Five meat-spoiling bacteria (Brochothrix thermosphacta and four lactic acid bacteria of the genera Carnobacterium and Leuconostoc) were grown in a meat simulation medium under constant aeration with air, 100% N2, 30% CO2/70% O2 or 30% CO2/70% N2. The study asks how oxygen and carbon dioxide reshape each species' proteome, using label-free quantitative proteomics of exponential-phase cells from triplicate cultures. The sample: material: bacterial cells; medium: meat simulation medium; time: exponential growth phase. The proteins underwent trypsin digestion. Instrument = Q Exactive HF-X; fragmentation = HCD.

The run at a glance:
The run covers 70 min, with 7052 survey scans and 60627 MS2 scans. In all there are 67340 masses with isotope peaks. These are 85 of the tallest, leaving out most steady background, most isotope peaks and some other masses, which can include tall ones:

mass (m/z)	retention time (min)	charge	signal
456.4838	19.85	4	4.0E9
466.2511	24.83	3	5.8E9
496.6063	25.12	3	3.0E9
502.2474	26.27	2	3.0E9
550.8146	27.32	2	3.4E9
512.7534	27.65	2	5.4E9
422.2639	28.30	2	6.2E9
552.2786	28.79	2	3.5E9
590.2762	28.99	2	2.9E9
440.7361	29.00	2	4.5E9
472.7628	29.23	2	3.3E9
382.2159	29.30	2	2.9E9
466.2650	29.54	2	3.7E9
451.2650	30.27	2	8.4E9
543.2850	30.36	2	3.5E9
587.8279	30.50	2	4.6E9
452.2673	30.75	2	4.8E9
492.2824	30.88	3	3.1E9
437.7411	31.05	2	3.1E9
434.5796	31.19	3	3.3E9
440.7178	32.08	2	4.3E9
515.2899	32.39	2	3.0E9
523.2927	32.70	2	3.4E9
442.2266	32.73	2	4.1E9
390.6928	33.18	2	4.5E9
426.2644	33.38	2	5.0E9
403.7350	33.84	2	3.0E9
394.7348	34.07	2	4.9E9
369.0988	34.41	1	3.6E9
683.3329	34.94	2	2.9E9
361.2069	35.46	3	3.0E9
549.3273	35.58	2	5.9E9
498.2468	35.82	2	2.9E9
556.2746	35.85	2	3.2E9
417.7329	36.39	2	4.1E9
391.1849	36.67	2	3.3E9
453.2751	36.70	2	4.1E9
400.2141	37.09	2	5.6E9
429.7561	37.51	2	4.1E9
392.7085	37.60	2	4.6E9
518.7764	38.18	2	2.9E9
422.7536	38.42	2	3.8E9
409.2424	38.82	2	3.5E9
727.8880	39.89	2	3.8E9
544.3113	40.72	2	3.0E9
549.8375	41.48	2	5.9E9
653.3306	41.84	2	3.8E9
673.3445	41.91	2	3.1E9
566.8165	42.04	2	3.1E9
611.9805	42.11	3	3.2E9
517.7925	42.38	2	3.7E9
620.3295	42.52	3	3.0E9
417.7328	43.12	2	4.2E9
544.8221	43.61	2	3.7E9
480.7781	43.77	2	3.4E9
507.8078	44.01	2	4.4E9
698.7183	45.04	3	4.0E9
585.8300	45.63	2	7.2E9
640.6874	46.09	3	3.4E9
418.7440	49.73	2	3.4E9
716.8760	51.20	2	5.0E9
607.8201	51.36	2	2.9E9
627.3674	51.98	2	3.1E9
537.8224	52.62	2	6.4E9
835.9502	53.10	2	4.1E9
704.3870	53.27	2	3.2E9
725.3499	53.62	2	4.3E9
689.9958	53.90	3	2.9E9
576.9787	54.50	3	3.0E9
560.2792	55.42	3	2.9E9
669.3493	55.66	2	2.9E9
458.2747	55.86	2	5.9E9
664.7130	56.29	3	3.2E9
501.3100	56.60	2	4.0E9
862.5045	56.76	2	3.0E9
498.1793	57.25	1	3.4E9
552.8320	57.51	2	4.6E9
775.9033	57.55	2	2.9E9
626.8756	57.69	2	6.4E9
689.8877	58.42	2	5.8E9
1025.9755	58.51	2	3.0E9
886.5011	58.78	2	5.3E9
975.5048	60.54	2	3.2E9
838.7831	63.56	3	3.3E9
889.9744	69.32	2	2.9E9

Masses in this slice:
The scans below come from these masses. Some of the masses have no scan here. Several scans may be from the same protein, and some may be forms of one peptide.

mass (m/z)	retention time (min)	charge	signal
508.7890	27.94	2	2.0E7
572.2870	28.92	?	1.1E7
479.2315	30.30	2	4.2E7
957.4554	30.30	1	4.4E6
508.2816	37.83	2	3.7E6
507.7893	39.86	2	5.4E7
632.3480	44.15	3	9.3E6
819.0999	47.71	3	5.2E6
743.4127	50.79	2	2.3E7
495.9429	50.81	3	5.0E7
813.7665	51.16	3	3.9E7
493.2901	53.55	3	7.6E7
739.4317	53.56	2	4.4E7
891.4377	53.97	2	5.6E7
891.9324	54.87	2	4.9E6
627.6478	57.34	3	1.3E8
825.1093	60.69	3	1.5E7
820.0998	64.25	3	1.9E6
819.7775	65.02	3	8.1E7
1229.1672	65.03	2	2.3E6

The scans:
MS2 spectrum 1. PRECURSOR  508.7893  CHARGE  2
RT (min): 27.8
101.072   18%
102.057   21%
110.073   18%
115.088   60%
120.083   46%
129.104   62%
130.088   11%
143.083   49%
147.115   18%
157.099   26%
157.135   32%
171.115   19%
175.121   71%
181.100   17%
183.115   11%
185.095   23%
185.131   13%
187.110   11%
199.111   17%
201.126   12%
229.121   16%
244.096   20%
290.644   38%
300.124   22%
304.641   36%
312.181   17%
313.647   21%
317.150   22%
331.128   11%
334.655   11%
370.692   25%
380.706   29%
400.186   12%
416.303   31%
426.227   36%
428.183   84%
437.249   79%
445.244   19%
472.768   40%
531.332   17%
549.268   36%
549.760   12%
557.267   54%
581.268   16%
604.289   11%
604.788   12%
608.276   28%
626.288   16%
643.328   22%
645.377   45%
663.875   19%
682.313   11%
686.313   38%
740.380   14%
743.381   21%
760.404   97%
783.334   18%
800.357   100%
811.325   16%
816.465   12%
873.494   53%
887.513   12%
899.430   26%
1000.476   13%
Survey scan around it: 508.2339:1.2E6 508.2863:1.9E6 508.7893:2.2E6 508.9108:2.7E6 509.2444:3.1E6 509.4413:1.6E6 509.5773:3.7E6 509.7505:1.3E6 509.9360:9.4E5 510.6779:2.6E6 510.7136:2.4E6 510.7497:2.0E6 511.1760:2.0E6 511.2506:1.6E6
Proposed peptide: AALDNDKLR via the M+1 peak 99%
Peak annotations: [(115.09, "a2"), (143.08, "b2"), (175.12, "y1"), (380.71, "y6^2"), (416.30, "y3"), (437.25, "y7^2"), (472.77, "y8^2"), (531.33, "y4"), (645.38, "y5"), (743.38, "y6-NH3"), (760.40, "y6"), (873.49, "y7")]

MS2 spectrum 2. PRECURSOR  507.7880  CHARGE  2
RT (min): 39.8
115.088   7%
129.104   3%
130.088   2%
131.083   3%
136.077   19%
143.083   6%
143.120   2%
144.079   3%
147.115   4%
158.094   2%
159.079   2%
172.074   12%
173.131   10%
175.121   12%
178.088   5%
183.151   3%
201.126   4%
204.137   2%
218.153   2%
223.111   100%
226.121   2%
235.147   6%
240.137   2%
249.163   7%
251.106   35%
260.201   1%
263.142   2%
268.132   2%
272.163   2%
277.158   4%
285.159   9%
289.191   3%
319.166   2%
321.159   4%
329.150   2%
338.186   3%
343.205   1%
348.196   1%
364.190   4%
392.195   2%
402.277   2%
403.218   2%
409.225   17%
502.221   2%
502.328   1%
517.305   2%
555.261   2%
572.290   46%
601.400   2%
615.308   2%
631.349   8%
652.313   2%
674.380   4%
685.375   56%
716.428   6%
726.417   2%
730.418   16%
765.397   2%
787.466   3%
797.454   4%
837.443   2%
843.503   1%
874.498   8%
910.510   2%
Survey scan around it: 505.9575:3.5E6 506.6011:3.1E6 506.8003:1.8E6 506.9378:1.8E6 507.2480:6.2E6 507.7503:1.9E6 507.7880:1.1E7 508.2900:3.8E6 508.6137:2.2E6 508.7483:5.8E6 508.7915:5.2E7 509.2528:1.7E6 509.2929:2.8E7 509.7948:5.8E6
Proposed peptide: NGIVNDLAAK 90%
Peak annotations: [(129.10, "y1-H2O"), (130.09, "y1-NH3"), (144.08, "a2"), (147.12, "y1"), (172.07, "b2"), (201.13, "y2-NH3"), (218.15, "y2"), (268.13, "b3-NH3"), (272.16, "y3-NH3"), (285.16, "b3"), (289.19, "y3"), (402.28, "y4"), (517.31, "y5"), (631.35, "y6"), (730.42, "y7"), (843.50, "y8")]

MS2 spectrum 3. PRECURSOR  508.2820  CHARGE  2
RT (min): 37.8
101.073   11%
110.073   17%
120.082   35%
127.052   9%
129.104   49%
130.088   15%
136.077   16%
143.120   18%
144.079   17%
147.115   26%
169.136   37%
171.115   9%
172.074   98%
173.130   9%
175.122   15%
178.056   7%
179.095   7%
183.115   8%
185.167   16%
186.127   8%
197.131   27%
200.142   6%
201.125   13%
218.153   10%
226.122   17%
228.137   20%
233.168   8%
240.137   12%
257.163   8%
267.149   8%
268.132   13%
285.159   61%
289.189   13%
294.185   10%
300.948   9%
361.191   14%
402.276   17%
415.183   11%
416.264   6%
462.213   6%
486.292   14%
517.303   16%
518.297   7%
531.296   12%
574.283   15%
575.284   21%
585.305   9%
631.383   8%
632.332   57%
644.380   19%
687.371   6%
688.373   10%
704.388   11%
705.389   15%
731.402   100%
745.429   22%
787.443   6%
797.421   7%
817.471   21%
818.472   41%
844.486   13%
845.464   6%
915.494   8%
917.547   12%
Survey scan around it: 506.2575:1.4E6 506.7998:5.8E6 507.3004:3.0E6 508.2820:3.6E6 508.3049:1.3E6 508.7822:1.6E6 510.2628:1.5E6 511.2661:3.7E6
Against scan 2, this peptide measures about 0.99 Da heavier. The peaks in common include scan 2's b2, b3, y1, y2, y3, y4 and y5. Shifted by that mass: scan 2's y6 to 632.33, y7 to 731.40, y8 to 844.49.
Proposed peptide: NGIVN(deam)DLAAK 99%
Peak annotations: [(129.10, "y1-H2O"), (130.09, "y1-NH3"), (143.12, "internal GI-CO"), (144.08, "a2"), (147.12, "y1"), (171.12, "internal GI"), (172.07, "b2"), (200.14, "y2-H2O"), (201.13, "y2-NH3"), (218.15, "y2"), (257.16, "a3"), (267.15, "b3-H2O"), (268.13, "b3-NH3"), (285.16, "b3"), (289.19, "y3"), (402.28, "y4"), (517.30, "y5"), (632.33, "y6"), (731.40, "y7"), (844.49, "y8")]

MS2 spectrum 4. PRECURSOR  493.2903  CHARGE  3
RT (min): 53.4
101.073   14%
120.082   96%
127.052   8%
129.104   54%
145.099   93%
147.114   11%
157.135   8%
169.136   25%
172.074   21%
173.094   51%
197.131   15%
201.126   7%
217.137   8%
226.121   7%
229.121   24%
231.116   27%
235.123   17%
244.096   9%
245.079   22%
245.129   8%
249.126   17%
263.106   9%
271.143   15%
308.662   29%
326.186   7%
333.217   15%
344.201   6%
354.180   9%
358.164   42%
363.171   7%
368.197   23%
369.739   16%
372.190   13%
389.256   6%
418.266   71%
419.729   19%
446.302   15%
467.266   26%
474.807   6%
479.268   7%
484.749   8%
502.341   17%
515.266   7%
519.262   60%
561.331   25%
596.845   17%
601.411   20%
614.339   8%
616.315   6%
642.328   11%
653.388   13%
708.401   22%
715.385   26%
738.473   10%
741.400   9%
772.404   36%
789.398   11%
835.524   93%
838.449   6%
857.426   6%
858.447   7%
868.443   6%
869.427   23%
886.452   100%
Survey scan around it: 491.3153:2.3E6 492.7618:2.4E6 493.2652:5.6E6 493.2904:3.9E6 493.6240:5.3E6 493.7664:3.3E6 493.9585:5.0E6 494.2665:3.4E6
Proposed peptide: TALDEIPHVILTR 99%
Peak annotations: [(145.10, "a2"), (173.09, "b2"), (358.16, "internal LDE"), (369.74, "y6^2"), (389.26, "y3"), (418.27, "y7^2"), (474.81, "y8^2"), (502.34, "y4"), (596.85, "y10^2"), (601.41, "y5"), (653.39, "y11^2"), (738.47, "y6"), (835.52, "y7")]
Likely interfering peptide: EFFDLSVK (2+, m/z 492.76): y1 147.11, y3 333.22, y4 446.30, y5 561.33, y6 708.40

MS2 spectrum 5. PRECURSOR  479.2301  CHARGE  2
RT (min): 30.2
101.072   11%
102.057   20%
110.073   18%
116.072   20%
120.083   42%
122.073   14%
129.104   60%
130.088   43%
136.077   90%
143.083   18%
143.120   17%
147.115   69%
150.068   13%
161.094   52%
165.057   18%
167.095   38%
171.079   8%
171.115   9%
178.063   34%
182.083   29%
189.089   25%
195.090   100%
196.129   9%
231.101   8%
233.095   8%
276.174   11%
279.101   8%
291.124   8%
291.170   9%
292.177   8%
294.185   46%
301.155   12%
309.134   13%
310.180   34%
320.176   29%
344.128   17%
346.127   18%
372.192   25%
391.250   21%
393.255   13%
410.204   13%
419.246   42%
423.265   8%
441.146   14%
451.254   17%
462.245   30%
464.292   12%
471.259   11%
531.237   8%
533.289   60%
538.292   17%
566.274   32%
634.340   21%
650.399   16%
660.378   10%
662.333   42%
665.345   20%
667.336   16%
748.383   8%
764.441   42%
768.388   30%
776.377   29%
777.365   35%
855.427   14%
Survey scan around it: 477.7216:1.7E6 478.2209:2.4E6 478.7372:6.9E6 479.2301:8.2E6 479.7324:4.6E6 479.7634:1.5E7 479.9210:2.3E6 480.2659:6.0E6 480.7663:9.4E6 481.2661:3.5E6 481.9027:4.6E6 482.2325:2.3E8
Proposed peptide: RYVNENY 99%
Peak annotations: [(102.06, "immonium E"), (136.08, "immonium Y"), (182.08, "y1"), (279.10, "y2-NH3"), (292.18, "a2"), (320.18, "b2"), (391.25, "a3"), (419.25, "b3"), (533.29, "b4"), (634.34, "a5"), (662.33, "b5"), (748.38, "a6"), (776.38, "b6")]
Likely interfering peptide: GHNSVAVFK (2+, m/z 479.76): y1 147.12, b2 195.09, y2 294.19, b3 309.13, y3 393.26, y4 464.29, b6 566.27, y6 650.40, b7 665.35, y7 764.44

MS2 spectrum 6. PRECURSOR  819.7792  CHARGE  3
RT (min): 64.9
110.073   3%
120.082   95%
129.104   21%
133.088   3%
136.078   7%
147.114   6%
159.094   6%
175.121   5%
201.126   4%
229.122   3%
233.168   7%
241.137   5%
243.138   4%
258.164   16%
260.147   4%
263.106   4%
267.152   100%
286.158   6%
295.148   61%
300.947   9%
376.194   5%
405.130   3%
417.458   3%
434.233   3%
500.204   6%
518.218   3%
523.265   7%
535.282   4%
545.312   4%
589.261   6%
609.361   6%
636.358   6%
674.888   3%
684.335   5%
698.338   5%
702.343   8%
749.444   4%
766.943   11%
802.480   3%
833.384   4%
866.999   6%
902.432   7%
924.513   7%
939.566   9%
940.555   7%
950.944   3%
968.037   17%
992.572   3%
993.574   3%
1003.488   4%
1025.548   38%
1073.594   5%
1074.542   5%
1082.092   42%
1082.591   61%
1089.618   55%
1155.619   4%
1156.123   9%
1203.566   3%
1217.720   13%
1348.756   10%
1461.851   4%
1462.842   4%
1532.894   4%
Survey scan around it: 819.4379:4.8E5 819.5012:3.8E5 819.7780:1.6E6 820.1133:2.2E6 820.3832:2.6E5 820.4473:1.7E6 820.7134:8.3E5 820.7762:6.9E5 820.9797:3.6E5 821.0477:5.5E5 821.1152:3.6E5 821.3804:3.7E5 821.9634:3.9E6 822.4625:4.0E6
Proposed peptide: FFIDSDSIALMKPTAALLNFSR 99%
Peak annotations: [(120.08, "immonium F"), (175.12, "y1"), (201.13, "internal SI"), (229.12, "internal ID"), (260.15, "internal MK"), (267.15, "a2"), (295.15, "b2"), (376.19, "internal FID"), (405.13, "internal DSDS"), (523.27, "b4"), (545.31, "y10^2"), (609.36, "y11^2"), (636.36, "y5"), (674.89, "y12^2"), (749.44, "y6"), (766.94, "y14^2"), (802.48, "y7-H2O"), (867.00, "y16^2"), (924.51, "y17^2"), (968.04, "b18^2"), (992.57, "y9"), (993.57, "y9 M+1"), (1025.55, "y19^2"), (1073.59, "y20-NH3^2"), (1082.09, "y20^2"), (1082.59, "y20^2 M+1"), (1089.62, "y10"), (1155.62, "y21^2"), (1156.12, "y21^2 M+1"), (1217.72, "y11"), (1348.76, "y12"), (1461.85, "y13"), (1462.84, "y13 M+1"), (1532.89, "y14")]

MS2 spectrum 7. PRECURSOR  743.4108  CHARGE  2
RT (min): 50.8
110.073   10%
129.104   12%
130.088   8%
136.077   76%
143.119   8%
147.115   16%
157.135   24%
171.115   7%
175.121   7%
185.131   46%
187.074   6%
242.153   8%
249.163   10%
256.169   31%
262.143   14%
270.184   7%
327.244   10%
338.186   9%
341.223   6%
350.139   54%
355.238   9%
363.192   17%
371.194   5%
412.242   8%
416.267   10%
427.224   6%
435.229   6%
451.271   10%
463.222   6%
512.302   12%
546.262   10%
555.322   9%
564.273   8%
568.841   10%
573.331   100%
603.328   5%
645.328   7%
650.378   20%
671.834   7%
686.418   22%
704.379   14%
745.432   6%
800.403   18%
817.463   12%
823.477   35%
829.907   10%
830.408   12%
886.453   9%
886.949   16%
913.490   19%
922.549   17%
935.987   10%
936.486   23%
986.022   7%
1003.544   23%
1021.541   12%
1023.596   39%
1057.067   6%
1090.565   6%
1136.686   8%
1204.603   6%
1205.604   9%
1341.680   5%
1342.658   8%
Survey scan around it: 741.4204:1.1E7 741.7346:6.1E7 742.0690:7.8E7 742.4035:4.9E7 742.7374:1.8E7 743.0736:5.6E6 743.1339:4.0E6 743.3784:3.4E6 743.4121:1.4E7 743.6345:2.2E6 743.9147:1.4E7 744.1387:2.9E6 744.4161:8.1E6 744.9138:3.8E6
Proposed peptide: ADYITVHIPLTDK 99%
Peak annotations: [(110.07, "immonium H"), (129.10, "y1-H2O"), (130.09, "y1-NH3"), (136.08, "immonium Y"), (147.12, "y1"), (187.07, "b2"), (262.14, "y2"), (338.19, "internal TVH"), (350.14, "b3"), (363.19, "y3"), (412.24, "y7^2"), (427.22, "internal PLTD"), (435.23, "a4"), (451.27, "internal ITVH"), (463.22, "b4"), (512.30, "y9^2"), (546.26, "b5-H2O"), (555.32, "y5-H2O"), (564.27, "b5"), (568.84, "y10^2"), (573.33, "y5"), (645.33, "b6-H2O"), (650.38, "y11^2"), (686.42, "y6"), (800.40, "b7"), (823.48, "y7"), (913.49, "b8"), (922.55, "y8"), (1023.60, "y9"), (1136.69, "y10")]
Likely interfering peptide: IAAEVWLTTGAQAR (2+, m/z 743.91): y1 175.12, b2 185.13, b3 256.17, y6 603.33, y7 704.38, y8 817.46, y9 1003.54

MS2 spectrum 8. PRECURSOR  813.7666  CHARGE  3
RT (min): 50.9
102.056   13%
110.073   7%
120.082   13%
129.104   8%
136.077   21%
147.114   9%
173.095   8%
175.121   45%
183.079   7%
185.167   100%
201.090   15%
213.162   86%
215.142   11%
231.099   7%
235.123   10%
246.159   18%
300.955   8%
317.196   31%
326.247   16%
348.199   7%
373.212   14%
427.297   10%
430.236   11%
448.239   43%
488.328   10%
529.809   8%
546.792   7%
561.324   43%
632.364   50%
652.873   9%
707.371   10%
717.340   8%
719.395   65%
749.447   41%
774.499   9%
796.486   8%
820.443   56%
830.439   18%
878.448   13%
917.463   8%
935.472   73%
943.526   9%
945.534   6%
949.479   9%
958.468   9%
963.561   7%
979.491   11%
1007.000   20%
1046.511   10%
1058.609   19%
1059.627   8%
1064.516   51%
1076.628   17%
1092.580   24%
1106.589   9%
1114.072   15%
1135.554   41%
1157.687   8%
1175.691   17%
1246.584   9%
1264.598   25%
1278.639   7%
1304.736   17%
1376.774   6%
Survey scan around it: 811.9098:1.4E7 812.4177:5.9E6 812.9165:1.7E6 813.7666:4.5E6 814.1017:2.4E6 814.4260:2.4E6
Proposed peptide: VIITPHIGGSTVEAEDTSALMAAR 99%
Peak annotations: [(102.06, "immonium E"), (110.07, "immonium H"), (173.10, "internal EA-CO"), (175.12, "y1"), (183.08, "internal EA-H2O"), (185.17, "a2"), (201.09, "internal EA"), (213.16, "b2"), (215.14, "internal IT"), (235.12, "internal PH"), (246.16, "y2"), (317.20, "y3"), (326.25, "b3"), (373.21, "internal TSAL"), (427.30, "b4"), (448.24, "y4"), (529.81, "b11-H2O^2"), (561.32, "y5"), (632.36, "y6"), (652.87, "b13^2"), (719.40, "y7"), (774.50, "b7"), (820.44, "y8"), (917.46, "y9-H2O"), (935.47, "y9"), (958.47, "y19^2"), (1007.00, "y20^2"), (1046.51, "y10-H2O"), (1058.61, "b11-H2O"), (1064.52, "y10"), (1076.63, "b11"), (1114.07, "y22^2"), (1135.55, "y11"), (1157.69, "b12-H2O"), (1175.69, "b12"), (1246.58, "y12-H2O"), (1264.60, "y12"), (1304.74, "b13")]

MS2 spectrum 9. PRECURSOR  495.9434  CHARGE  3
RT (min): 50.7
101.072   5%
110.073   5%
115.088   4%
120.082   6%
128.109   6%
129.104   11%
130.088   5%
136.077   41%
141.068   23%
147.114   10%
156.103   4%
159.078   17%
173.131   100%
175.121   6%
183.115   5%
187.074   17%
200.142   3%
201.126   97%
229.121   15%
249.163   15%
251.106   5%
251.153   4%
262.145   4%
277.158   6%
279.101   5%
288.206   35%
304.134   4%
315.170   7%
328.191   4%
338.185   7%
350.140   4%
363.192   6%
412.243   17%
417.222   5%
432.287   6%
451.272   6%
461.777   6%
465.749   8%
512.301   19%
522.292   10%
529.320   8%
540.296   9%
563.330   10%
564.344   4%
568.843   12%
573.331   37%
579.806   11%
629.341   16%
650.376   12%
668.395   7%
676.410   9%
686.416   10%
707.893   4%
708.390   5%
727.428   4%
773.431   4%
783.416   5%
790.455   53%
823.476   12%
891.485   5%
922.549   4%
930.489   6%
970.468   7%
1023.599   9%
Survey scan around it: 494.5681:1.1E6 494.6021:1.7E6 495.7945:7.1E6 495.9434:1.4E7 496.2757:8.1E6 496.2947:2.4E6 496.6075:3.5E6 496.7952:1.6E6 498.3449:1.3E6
The same neutral mass as scan 7, at another charge and at about the same time. Recurring here: scan 7's y6, y7, y7^2, y8, y9, y9^2, y10^2 and y11^2.
Proposed peptide: ADYITVHIPLTDK 99%
Peak annotations: [(110.07, "immonium H"), (129.10, "y1-H2O"), (130.09, "y1-NH3"), (136.08, "immonium Y"), (147.11, "y1"), (159.08, "a2"), (187.07, "b2"), (262.15, "y2"), (338.19, "internal TVH"), (350.14, "b3"), (363.19, "y3"), (412.24, "y7^2"), (451.27, "internal ITVH"), (461.78, "y8^2"), (512.30, "y9^2"), (568.84, "y10^2"), (573.33, "y5"), (650.38, "y11^2"), (686.42, "y6"), (707.89, "y12^2"), (708.39, "y12^2 M+1"), (823.48, "y7"), (922.55, "y8"), (1023.60, "y9")]
Likely interfering peptide: TVNLMTALK (2+, m/z 495.79): b2 201.13, b3 315.17, y4 432.29, y5 563.33, y6 676.41, y7 790.46

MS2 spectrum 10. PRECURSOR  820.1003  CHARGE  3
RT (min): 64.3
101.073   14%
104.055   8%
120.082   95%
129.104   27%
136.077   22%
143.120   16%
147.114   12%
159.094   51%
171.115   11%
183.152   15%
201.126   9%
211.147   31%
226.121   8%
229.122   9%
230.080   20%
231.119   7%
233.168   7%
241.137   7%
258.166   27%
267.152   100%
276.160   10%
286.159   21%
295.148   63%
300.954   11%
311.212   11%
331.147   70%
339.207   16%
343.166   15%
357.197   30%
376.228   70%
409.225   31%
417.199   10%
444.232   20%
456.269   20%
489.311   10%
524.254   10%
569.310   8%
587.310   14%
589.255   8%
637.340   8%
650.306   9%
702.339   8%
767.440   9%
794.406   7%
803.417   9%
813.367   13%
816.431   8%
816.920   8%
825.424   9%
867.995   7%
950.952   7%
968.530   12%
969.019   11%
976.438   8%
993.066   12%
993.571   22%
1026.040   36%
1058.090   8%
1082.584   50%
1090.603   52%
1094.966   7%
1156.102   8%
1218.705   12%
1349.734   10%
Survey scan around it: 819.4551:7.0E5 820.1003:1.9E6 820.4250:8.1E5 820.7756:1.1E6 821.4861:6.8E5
Against scan 6, the neutral mass is about 0.96 Da heavier. Recurring here: that scan's b2. Moved by the same mass, divided by the ion's charge: that scan's y10 to 1090.60, y11 to 1218.71, y12 to 1349.73, y14^2 to 767.44, y19^2 to 1026.04.
Proposed peptide: FFIDSDSIALMKPTAALLN(deam)FSR 99%
Peak annotations: [(104.06, "immonium M"), (120.08, "immonium F"), (267.15, "a2"), (295.15, "b2"), (409.23, "y3"), (524.25, "y4"), (637.34, "y5"), (767.44, "y14^2"), (968.53, "y18^2"), (1026.04, "y19^2"), (1082.58, "y20^2"), (1090.60, "y10"), (1218.71, "y11"), (1349.73, "y12")]

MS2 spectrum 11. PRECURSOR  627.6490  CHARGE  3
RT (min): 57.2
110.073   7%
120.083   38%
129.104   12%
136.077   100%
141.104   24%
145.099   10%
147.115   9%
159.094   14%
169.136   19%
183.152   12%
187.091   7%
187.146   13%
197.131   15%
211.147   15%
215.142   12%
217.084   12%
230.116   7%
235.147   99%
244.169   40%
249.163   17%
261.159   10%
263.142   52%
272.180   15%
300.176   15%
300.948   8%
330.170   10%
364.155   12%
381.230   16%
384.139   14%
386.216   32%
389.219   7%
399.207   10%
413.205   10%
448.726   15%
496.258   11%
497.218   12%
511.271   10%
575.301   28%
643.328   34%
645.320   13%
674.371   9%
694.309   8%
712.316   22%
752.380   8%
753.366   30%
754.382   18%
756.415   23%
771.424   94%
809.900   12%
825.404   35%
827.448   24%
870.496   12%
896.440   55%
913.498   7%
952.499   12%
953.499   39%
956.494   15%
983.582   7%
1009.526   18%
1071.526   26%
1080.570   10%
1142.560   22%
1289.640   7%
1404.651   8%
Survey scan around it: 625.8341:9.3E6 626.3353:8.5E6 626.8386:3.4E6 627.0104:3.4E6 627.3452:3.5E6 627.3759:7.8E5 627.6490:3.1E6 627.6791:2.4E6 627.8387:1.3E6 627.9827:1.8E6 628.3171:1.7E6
Proposed peptide: VYITDFADEALFDHPK 99%
Peak annotations: [(110.07, "immonium H"), (120.08, "immonium F"), (129.10, "y1-H2O"), (136.08, "immonium Y"), (147.12, "y1"), (187.15, "internal IT-CO"), (197.13, "internal IT-H2O"), (215.14, "internal IT"), (217.08, "internal TD"), (235.15, "a2"), (244.17, "y2"), (263.14, "b2"), (330.17, "internal ITD"), (364.16, "internal TDF"), (381.23, "y3"), (496.26, "y4"), (497.22, "internal FDHP"), (643.33, "y5"), (645.32, "y11^2"), (753.37, "y13^2"), (756.42, "y6"), (809.90, "y14^2"), (827.45, "y7"), (956.49, "y8"), (1071.53, "y9"), (1142.56, "y10"), (1289.64, "y11"), (1404.65, "y12")]
Likely interfering peptide: DMHITNIAIVPVWQNK (3+, m/z 627.01): y2 261.16, b3 384.14, y3 389.22, y4 575.30, y5 674.37, b6 712.32, y6 771.42, b7 825.40, y7 870.50, b8 896.44, y8 983.58, b9 1009.53

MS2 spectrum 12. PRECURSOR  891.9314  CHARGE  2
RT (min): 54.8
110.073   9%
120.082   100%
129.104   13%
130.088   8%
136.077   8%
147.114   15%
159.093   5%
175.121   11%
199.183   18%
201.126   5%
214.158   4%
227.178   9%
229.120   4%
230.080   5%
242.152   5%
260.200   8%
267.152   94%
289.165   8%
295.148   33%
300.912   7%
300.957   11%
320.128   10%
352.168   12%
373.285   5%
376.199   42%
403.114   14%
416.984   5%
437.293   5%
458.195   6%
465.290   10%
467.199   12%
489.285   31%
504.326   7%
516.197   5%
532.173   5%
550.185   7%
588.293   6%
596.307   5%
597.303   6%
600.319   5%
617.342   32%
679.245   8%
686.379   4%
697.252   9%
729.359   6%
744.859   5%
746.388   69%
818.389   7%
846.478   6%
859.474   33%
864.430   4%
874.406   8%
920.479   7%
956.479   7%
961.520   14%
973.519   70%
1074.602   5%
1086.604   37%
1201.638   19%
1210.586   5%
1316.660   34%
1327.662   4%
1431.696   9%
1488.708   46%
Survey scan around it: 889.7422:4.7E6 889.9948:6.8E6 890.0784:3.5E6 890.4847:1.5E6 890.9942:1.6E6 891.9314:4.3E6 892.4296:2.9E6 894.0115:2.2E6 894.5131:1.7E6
Proposed peptide: FFGDN(deam)DINIEQLSNR 99%
Peak annotations: [(120.08, "immonium F"), (175.12, "y1"), (201.13, "internal LS"), (214.16, "internal QL-CO"), (229.12, "internal DI"), (242.15, "internal QL"), (267.15, "a2"), (289.17, "y2"), (295.15, "b2"), (320.13, "internal FGD"), (352.17, "b3"), (376.20, "y3"), (403.11, "internal GDN(deam)D"), (458.20, "internal N(deam)DIN"), (467.20, "b4"), (489.29, "y4"), (600.32, "y5-NH3"), (617.34, "y5"), (679.25, "b6-H2O"), (697.25, "b6"), (729.36, "y6-NH3"), (744.86, "y13^2"), (746.39, "y6"), (818.39, "y14^2"), (859.47, "y7"), (973.52, "y8"), (1086.60, "y9"), (1201.64, "y10"), (1316.66, "y11"), (1431.70, "y12"), (1488.71, "y13")]

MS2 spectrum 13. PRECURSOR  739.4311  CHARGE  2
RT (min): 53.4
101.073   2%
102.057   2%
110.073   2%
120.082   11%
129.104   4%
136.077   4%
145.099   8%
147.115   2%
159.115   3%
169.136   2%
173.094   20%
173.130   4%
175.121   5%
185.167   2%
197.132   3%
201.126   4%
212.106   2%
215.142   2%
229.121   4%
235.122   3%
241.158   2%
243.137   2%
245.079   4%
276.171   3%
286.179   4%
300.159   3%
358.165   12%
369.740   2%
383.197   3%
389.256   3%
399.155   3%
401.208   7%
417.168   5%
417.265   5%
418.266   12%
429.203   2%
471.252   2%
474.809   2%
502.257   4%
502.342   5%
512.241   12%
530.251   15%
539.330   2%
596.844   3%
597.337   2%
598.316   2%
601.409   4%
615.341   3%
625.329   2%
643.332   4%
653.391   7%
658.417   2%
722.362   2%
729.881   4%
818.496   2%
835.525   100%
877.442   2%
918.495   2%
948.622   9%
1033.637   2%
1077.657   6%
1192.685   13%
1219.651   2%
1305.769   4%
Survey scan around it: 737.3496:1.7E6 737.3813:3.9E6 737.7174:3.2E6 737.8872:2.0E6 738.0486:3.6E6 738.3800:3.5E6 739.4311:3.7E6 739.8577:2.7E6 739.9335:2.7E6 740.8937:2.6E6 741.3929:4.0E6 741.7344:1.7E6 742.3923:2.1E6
The same neutral mass as scan 4, at another charge and at about the same time. Recurring here: scan 4's y4, y5, y6^2, y7, y7^2, y8^2, y10^2 and y11^2.
Proposed peptide: TALDEIPHVILTR 99%
Peak annotations: [(102.06, "immonium E"), (110.07, "immonium H"), (145.10, "a2"), (173.09, "b2"), (175.12, "y1"), (197.13, "internal LT-H2O"), (201.13, "internal LD-CO"), (215.14, "internal LT"), (229.12, "internal LD"), (235.12, "internal PH"), (243.14, "internal EI"), (245.08, "internal DE"), (276.17, "y2"), (286.18, "b3"), (300.16, "internal ALD"), (358.17, "internal LDE"), (369.74, "y6^2"), (383.20, "b4-H2O"), (389.26, "y3"), (401.21, "b4"), (418.27, "y7^2"), (429.20, "internal ALDE"), (471.25, "internal LDEI"), (474.81, "y8^2"), (502.26, "a5"), (502.34, "y4"), (512.24, "b5-H2O"), (530.25, "b5"), (539.33, "y9^2"), (596.84, "y10^2"), (601.41, "y5"), (615.34, "a6"), (625.33, "b6-H2O"), (643.33, "b6"), (653.39, "y11^2"), (818.50, "y7-NH3"), (835.53, "y7"), (877.44, "b8"), (948.62, "y8"), (1077.66, "y9"), (1192.69, "y10"), (1305.77, "y11")]

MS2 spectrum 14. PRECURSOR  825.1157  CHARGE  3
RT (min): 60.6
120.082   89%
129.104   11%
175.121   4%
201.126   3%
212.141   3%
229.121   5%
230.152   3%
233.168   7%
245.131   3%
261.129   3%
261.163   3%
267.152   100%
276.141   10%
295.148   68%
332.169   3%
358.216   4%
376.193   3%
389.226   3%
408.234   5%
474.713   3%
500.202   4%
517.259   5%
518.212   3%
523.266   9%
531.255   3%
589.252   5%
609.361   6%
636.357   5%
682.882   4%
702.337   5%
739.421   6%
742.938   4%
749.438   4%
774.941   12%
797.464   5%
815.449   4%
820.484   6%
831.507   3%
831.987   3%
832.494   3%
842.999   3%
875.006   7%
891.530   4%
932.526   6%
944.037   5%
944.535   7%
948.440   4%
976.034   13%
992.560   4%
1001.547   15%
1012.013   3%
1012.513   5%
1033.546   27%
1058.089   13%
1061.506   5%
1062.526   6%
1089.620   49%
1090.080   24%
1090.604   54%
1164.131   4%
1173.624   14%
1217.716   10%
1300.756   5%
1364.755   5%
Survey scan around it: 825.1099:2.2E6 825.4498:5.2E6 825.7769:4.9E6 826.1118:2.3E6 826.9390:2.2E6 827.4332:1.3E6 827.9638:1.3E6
Compared with scan 6, the neutral mass is about 16.01 Da heavier. Shared peaks include scan 6's b2, y1, y5, y6, y9, y10, y11 and y11^2. Moved by the same mass, divided by the ion's charge: scan 6's b18^2 to 976.03, y12 to 1364.76, y12^2 to 682.88, y14^2 to 774.94, y16^2 to 875.01.
Proposed peptide: FFIDSDSIALM(ox)KPTAALLNFSR 90%
Peak annotations: [(120.08, "immonium F"), (175.12, "y1"), (201.13, "internal SI"), (229.12, "internal ID"), (233.17, "internal FI-CO"), (245.13, "y2-NH3"), (261.13, "internal LM(ox)"), (261.16, "internal FI"), (267.15, "a2"), (276.14, "internal M(ox)K"), (295.15, "b2"), (332.17, "internal ALM(ox)"), (376.19, "internal FID"), (389.23, "internal LM(ox)K"), (408.23, "b3"), (523.27, "y4"), (609.36, "y11^2"), (636.36, "y5"), (682.88, "y12^2"), (739.42, "y13^2"), (742.94, "y14-CH4SO^2"), (749.44, "y6"), (774.94, "y14^2"), (820.48, "y7"), (843.00, "y16-CH4SO^2"), (875.01, "y16^2"), (932.53, "y17^2"), (976.03, "b18^2"), (992.56, "y9"), (1001.55, "y19-CH4SO^2"), (1033.55, "y19^2"), (1058.09, "y20-CH4SO^2"), (1089.62, "y10"), (1090.08, "y20^2"), (1217.72, "y11"), (1300.76, "y12-CH4SO"), (1364.76, "y12")]

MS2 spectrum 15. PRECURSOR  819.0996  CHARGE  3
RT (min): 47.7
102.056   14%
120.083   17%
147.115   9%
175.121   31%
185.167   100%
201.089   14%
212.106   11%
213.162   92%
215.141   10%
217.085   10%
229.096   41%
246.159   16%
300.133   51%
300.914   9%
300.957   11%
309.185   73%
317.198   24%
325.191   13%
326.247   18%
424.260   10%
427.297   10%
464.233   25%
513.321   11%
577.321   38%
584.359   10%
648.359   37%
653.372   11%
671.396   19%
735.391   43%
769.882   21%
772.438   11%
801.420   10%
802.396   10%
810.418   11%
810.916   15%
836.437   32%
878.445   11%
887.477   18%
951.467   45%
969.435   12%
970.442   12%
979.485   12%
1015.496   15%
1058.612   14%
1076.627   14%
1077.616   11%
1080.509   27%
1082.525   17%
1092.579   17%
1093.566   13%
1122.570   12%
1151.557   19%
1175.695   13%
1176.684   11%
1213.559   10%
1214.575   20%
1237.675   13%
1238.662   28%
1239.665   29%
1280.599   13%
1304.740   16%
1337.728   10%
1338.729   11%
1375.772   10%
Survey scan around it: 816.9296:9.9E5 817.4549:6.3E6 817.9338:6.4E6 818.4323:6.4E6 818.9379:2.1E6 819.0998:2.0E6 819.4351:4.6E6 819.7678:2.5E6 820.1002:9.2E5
Compared with scan 8, the neutral mass is about 16.00 Da heavier. The peaks in common include scan 8's b3, b4, b11, b12, b13, y1, y2 and y3. Moved by the same mass: scan 8's y4 to 464.23, y5 to 577.32, y6 to 648.36, y7 to 735.39, y8 to 836.44.
Proposed peptide: VIITPHIGGSTVEAEDTSALM(ox)AAR 99%
Peak annotations: [(102.06, "immonium E"), (175.12, "y1"), (185.17, "a2"), (201.09, "internal EA"), (213.16, "b2"), (215.14, "internal IT"), (217.09, "internal DT"), (246.16, "y2"), (317.20, "y3"), (326.25, "b3"), (427.30, "b4"), (464.23, "y4"), (513.32, "y5-CH4SO"), (577.32, "y5"), (584.36, "y6-CH4SO"), (648.36, "y6"), (671.40, "y7-CH4SO"), (735.39, "y7"), (772.44, "y8-CH4SO"), (801.42, "b16-H2O^2"), (810.42, "b16^2"), (810.92, "b16^2 M+1"), (836.44, "y8"), (951.47, "y9"), (1058.61, "b11-H2O"), (1076.63, "b11"), (1080.51, "y10"), (1151.56, "y11"), (1175.70, "b12"), (1280.60, "y12"), (1304.74, "b13"), (1375.77, "b14")]

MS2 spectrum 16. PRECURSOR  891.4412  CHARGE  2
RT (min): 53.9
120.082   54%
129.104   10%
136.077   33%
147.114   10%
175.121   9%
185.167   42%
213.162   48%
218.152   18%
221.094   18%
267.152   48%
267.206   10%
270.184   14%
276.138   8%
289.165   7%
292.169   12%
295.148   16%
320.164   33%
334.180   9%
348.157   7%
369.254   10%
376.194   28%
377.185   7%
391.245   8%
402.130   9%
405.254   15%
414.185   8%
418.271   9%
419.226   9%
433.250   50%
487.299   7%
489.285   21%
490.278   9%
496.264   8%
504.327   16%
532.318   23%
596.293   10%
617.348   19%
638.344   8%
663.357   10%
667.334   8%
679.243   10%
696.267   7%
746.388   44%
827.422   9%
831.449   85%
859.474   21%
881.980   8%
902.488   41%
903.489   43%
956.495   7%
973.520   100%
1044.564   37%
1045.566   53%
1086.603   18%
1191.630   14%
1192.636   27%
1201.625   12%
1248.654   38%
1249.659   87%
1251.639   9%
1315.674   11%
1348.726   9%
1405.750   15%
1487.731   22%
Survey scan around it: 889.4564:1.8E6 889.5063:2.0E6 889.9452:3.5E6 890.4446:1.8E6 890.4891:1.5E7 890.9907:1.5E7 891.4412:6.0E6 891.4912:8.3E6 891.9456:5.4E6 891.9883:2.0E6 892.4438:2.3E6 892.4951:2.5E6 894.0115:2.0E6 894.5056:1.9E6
Against scan 12, this peptide measures about 0.98 Da lighter. Shared peaks include that scan's y3, y4, y5, y6, y7, y8, y9 and y10. Shifted by that mass: scan 12's b6 to 696.27, y11 to 1315.67, y13 to 1487.73.
Proposed peptide: FFGDNDINIEQLSNR 99%
Peak annotations: [(120.08, "immonium F"), (175.12, "y1"), (267.15, "a2"), (289.17, "y2"), (295.15, "b2"), (376.19, "y3"), (402.13, "internal GDND"), (489.29, "y4"), (617.35, "y5"), (679.24, "b6-NH3"), (696.27, "b6"), (746.39, "y6"), (859.47, "y7"), (956.50, "y8-NH3"), (973.52, "y8"), (1086.60, "y9"), (1201.63, "y10"), (1315.67, "y11"), (1487.73, "y13")]
Likely interfering peptide: LVYGVGFAAAPAMNTVAK (2+, m/z 890.50): y1 147.11, b2 213.16, y2 218.15, y4 418.27, b4 433.25, b5 532.32, y6 663.36, y8 831.45, y9 902.49, y11 1044.56, y12 1191.63, b13 1248.65

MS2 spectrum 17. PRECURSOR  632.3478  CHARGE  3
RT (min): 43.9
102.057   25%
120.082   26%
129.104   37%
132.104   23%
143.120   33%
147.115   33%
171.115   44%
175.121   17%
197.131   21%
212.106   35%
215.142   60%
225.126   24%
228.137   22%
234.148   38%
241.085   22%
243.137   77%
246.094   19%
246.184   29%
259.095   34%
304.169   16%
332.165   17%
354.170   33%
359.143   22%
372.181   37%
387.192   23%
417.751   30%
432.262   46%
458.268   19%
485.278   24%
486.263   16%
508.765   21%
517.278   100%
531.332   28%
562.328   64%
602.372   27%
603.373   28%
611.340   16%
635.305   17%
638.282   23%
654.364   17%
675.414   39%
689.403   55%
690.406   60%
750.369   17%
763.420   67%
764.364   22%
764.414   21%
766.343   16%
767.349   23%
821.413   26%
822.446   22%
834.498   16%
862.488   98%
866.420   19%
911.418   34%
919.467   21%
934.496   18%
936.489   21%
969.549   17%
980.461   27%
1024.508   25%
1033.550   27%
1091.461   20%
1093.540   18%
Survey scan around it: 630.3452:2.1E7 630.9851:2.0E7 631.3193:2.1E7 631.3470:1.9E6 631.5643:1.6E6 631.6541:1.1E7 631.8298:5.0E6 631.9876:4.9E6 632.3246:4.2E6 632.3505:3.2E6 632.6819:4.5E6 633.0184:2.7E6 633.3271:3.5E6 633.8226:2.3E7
Proposed peptide: VGIIHENVPNM(ox)ISQISK 99%
Peak annotations: [(102.06, "immonium E"), (129.10, "a2"), (147.12, "y1"), (234.15, "y2"), (359.14, "internal PNM(ox)"), (458.27, "y4-NH3"), (485.28, "y9-CH4SO^2"), (508.77, "y9-NH3^2"), (517.28, "y9^2"), (562.33, "y5"), (675.41, "y6"), (763.42, "b7"), (822.45, "y7"), (834.50, "a8"), (862.49, "b8"), (919.47, "y8-NH3"), (936.49, "y8"), (969.55, "y9-CH4SO"), (1033.55, "y9")]

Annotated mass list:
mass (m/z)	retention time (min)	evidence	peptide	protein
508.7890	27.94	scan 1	AALDNDKLR via the M+1 peak	D-3-phosphoglycerate dehydrogenase (A0AB35FYQ2)
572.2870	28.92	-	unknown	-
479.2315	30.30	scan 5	RYVNENY	D-3-phosphoglycerate dehydrogenase (A0AB35FYQ2)
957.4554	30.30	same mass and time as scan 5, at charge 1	RYVNENY	D-3-phosphoglycerate dehydrogenase (A0AB35FYQ2)
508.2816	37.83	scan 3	NGIVN(deam)DLAAK	D-3-phosphoglycerate dehydrogenase (A0AB35FYQ2)
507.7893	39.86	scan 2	NGIVNDLAAK	D-3-phosphoglycerate dehydrogenase (A0AB35FYQ2)
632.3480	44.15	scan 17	VGIIHENVPNM(ox)ISQISK	D-3-phosphoglycerate dehydrogenase (A0AB35FYQ2)
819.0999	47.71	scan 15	VIITPHIGGSTVEAEDTSALM(ox)AAR	D-3-phosphoglycerate dehydrogenase (A0AB35FYQ2)
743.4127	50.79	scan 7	ADYITVHIPLTDK	D-3-phosphoglycerate dehydrogenase (A0AB35FYQ2)
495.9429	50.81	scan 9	ADYITVHIPLTDK	D-3-phosphoglycerate dehydrogenase (A0AB35FYQ2)
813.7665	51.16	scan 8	VIITPHIGGSTVEAEDTSALMAAR	D-3-phosphoglycerate dehydrogenase (A0AB35FYQ2)
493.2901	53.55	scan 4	TALDEIPHVILTR	D-3-phosphoglycerate dehydrogenase (A0AB35FYQ2)
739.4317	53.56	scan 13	TALDEIPHVILTR	D-3-phosphoglycerate dehydrogenase (A0AB35FYQ2)
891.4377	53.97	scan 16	FFGDNDINIEQLSNR	D-3-phosphoglycerate dehydrogenase (A0AB35FYQ2)
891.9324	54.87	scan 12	FFGDN(deam)DINIEQLSNR	D-3-phosphoglycerate dehydrogenase (A0AB35FYQ2)
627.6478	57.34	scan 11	VYITDFADEALFDHPK	D-3-phosphoglycerate dehydrogenase (A0AB35FYQ2)
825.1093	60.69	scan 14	FFIDSDSIALM(ox)KPTAALLNFSR	D-3-phosphoglycerate dehydrogenase (A0AB35FYQ2)
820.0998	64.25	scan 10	FFIDSDSIALMKPTAALLN(deam)FSR	D-3-phosphoglycerate dehydrogenase (A0AB35FYQ2)
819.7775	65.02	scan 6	FFIDSDSIALMKPTAALLNFSR	D-3-phosphoglycerate dehydrogenase (A0AB35FYQ2)
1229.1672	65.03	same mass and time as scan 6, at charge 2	FFIDSDSIALMKPTAALLNFSR	D-3-phosphoglycerate dehydrogenase (A0AB35FYQ2)

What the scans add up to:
- Scans 1, 2, 3, 4, 5, 6, 7, 8, 9, 10, 11, 12, 13, 14, 15, 16 and 17: 10 peptides of D-3-phosphoglycerate dehydrogenase (KII88_03670, A0AB35FYQ2). These scans cover residues 192-204, 207-287, 317-348 and 373-392 of its 392 residues.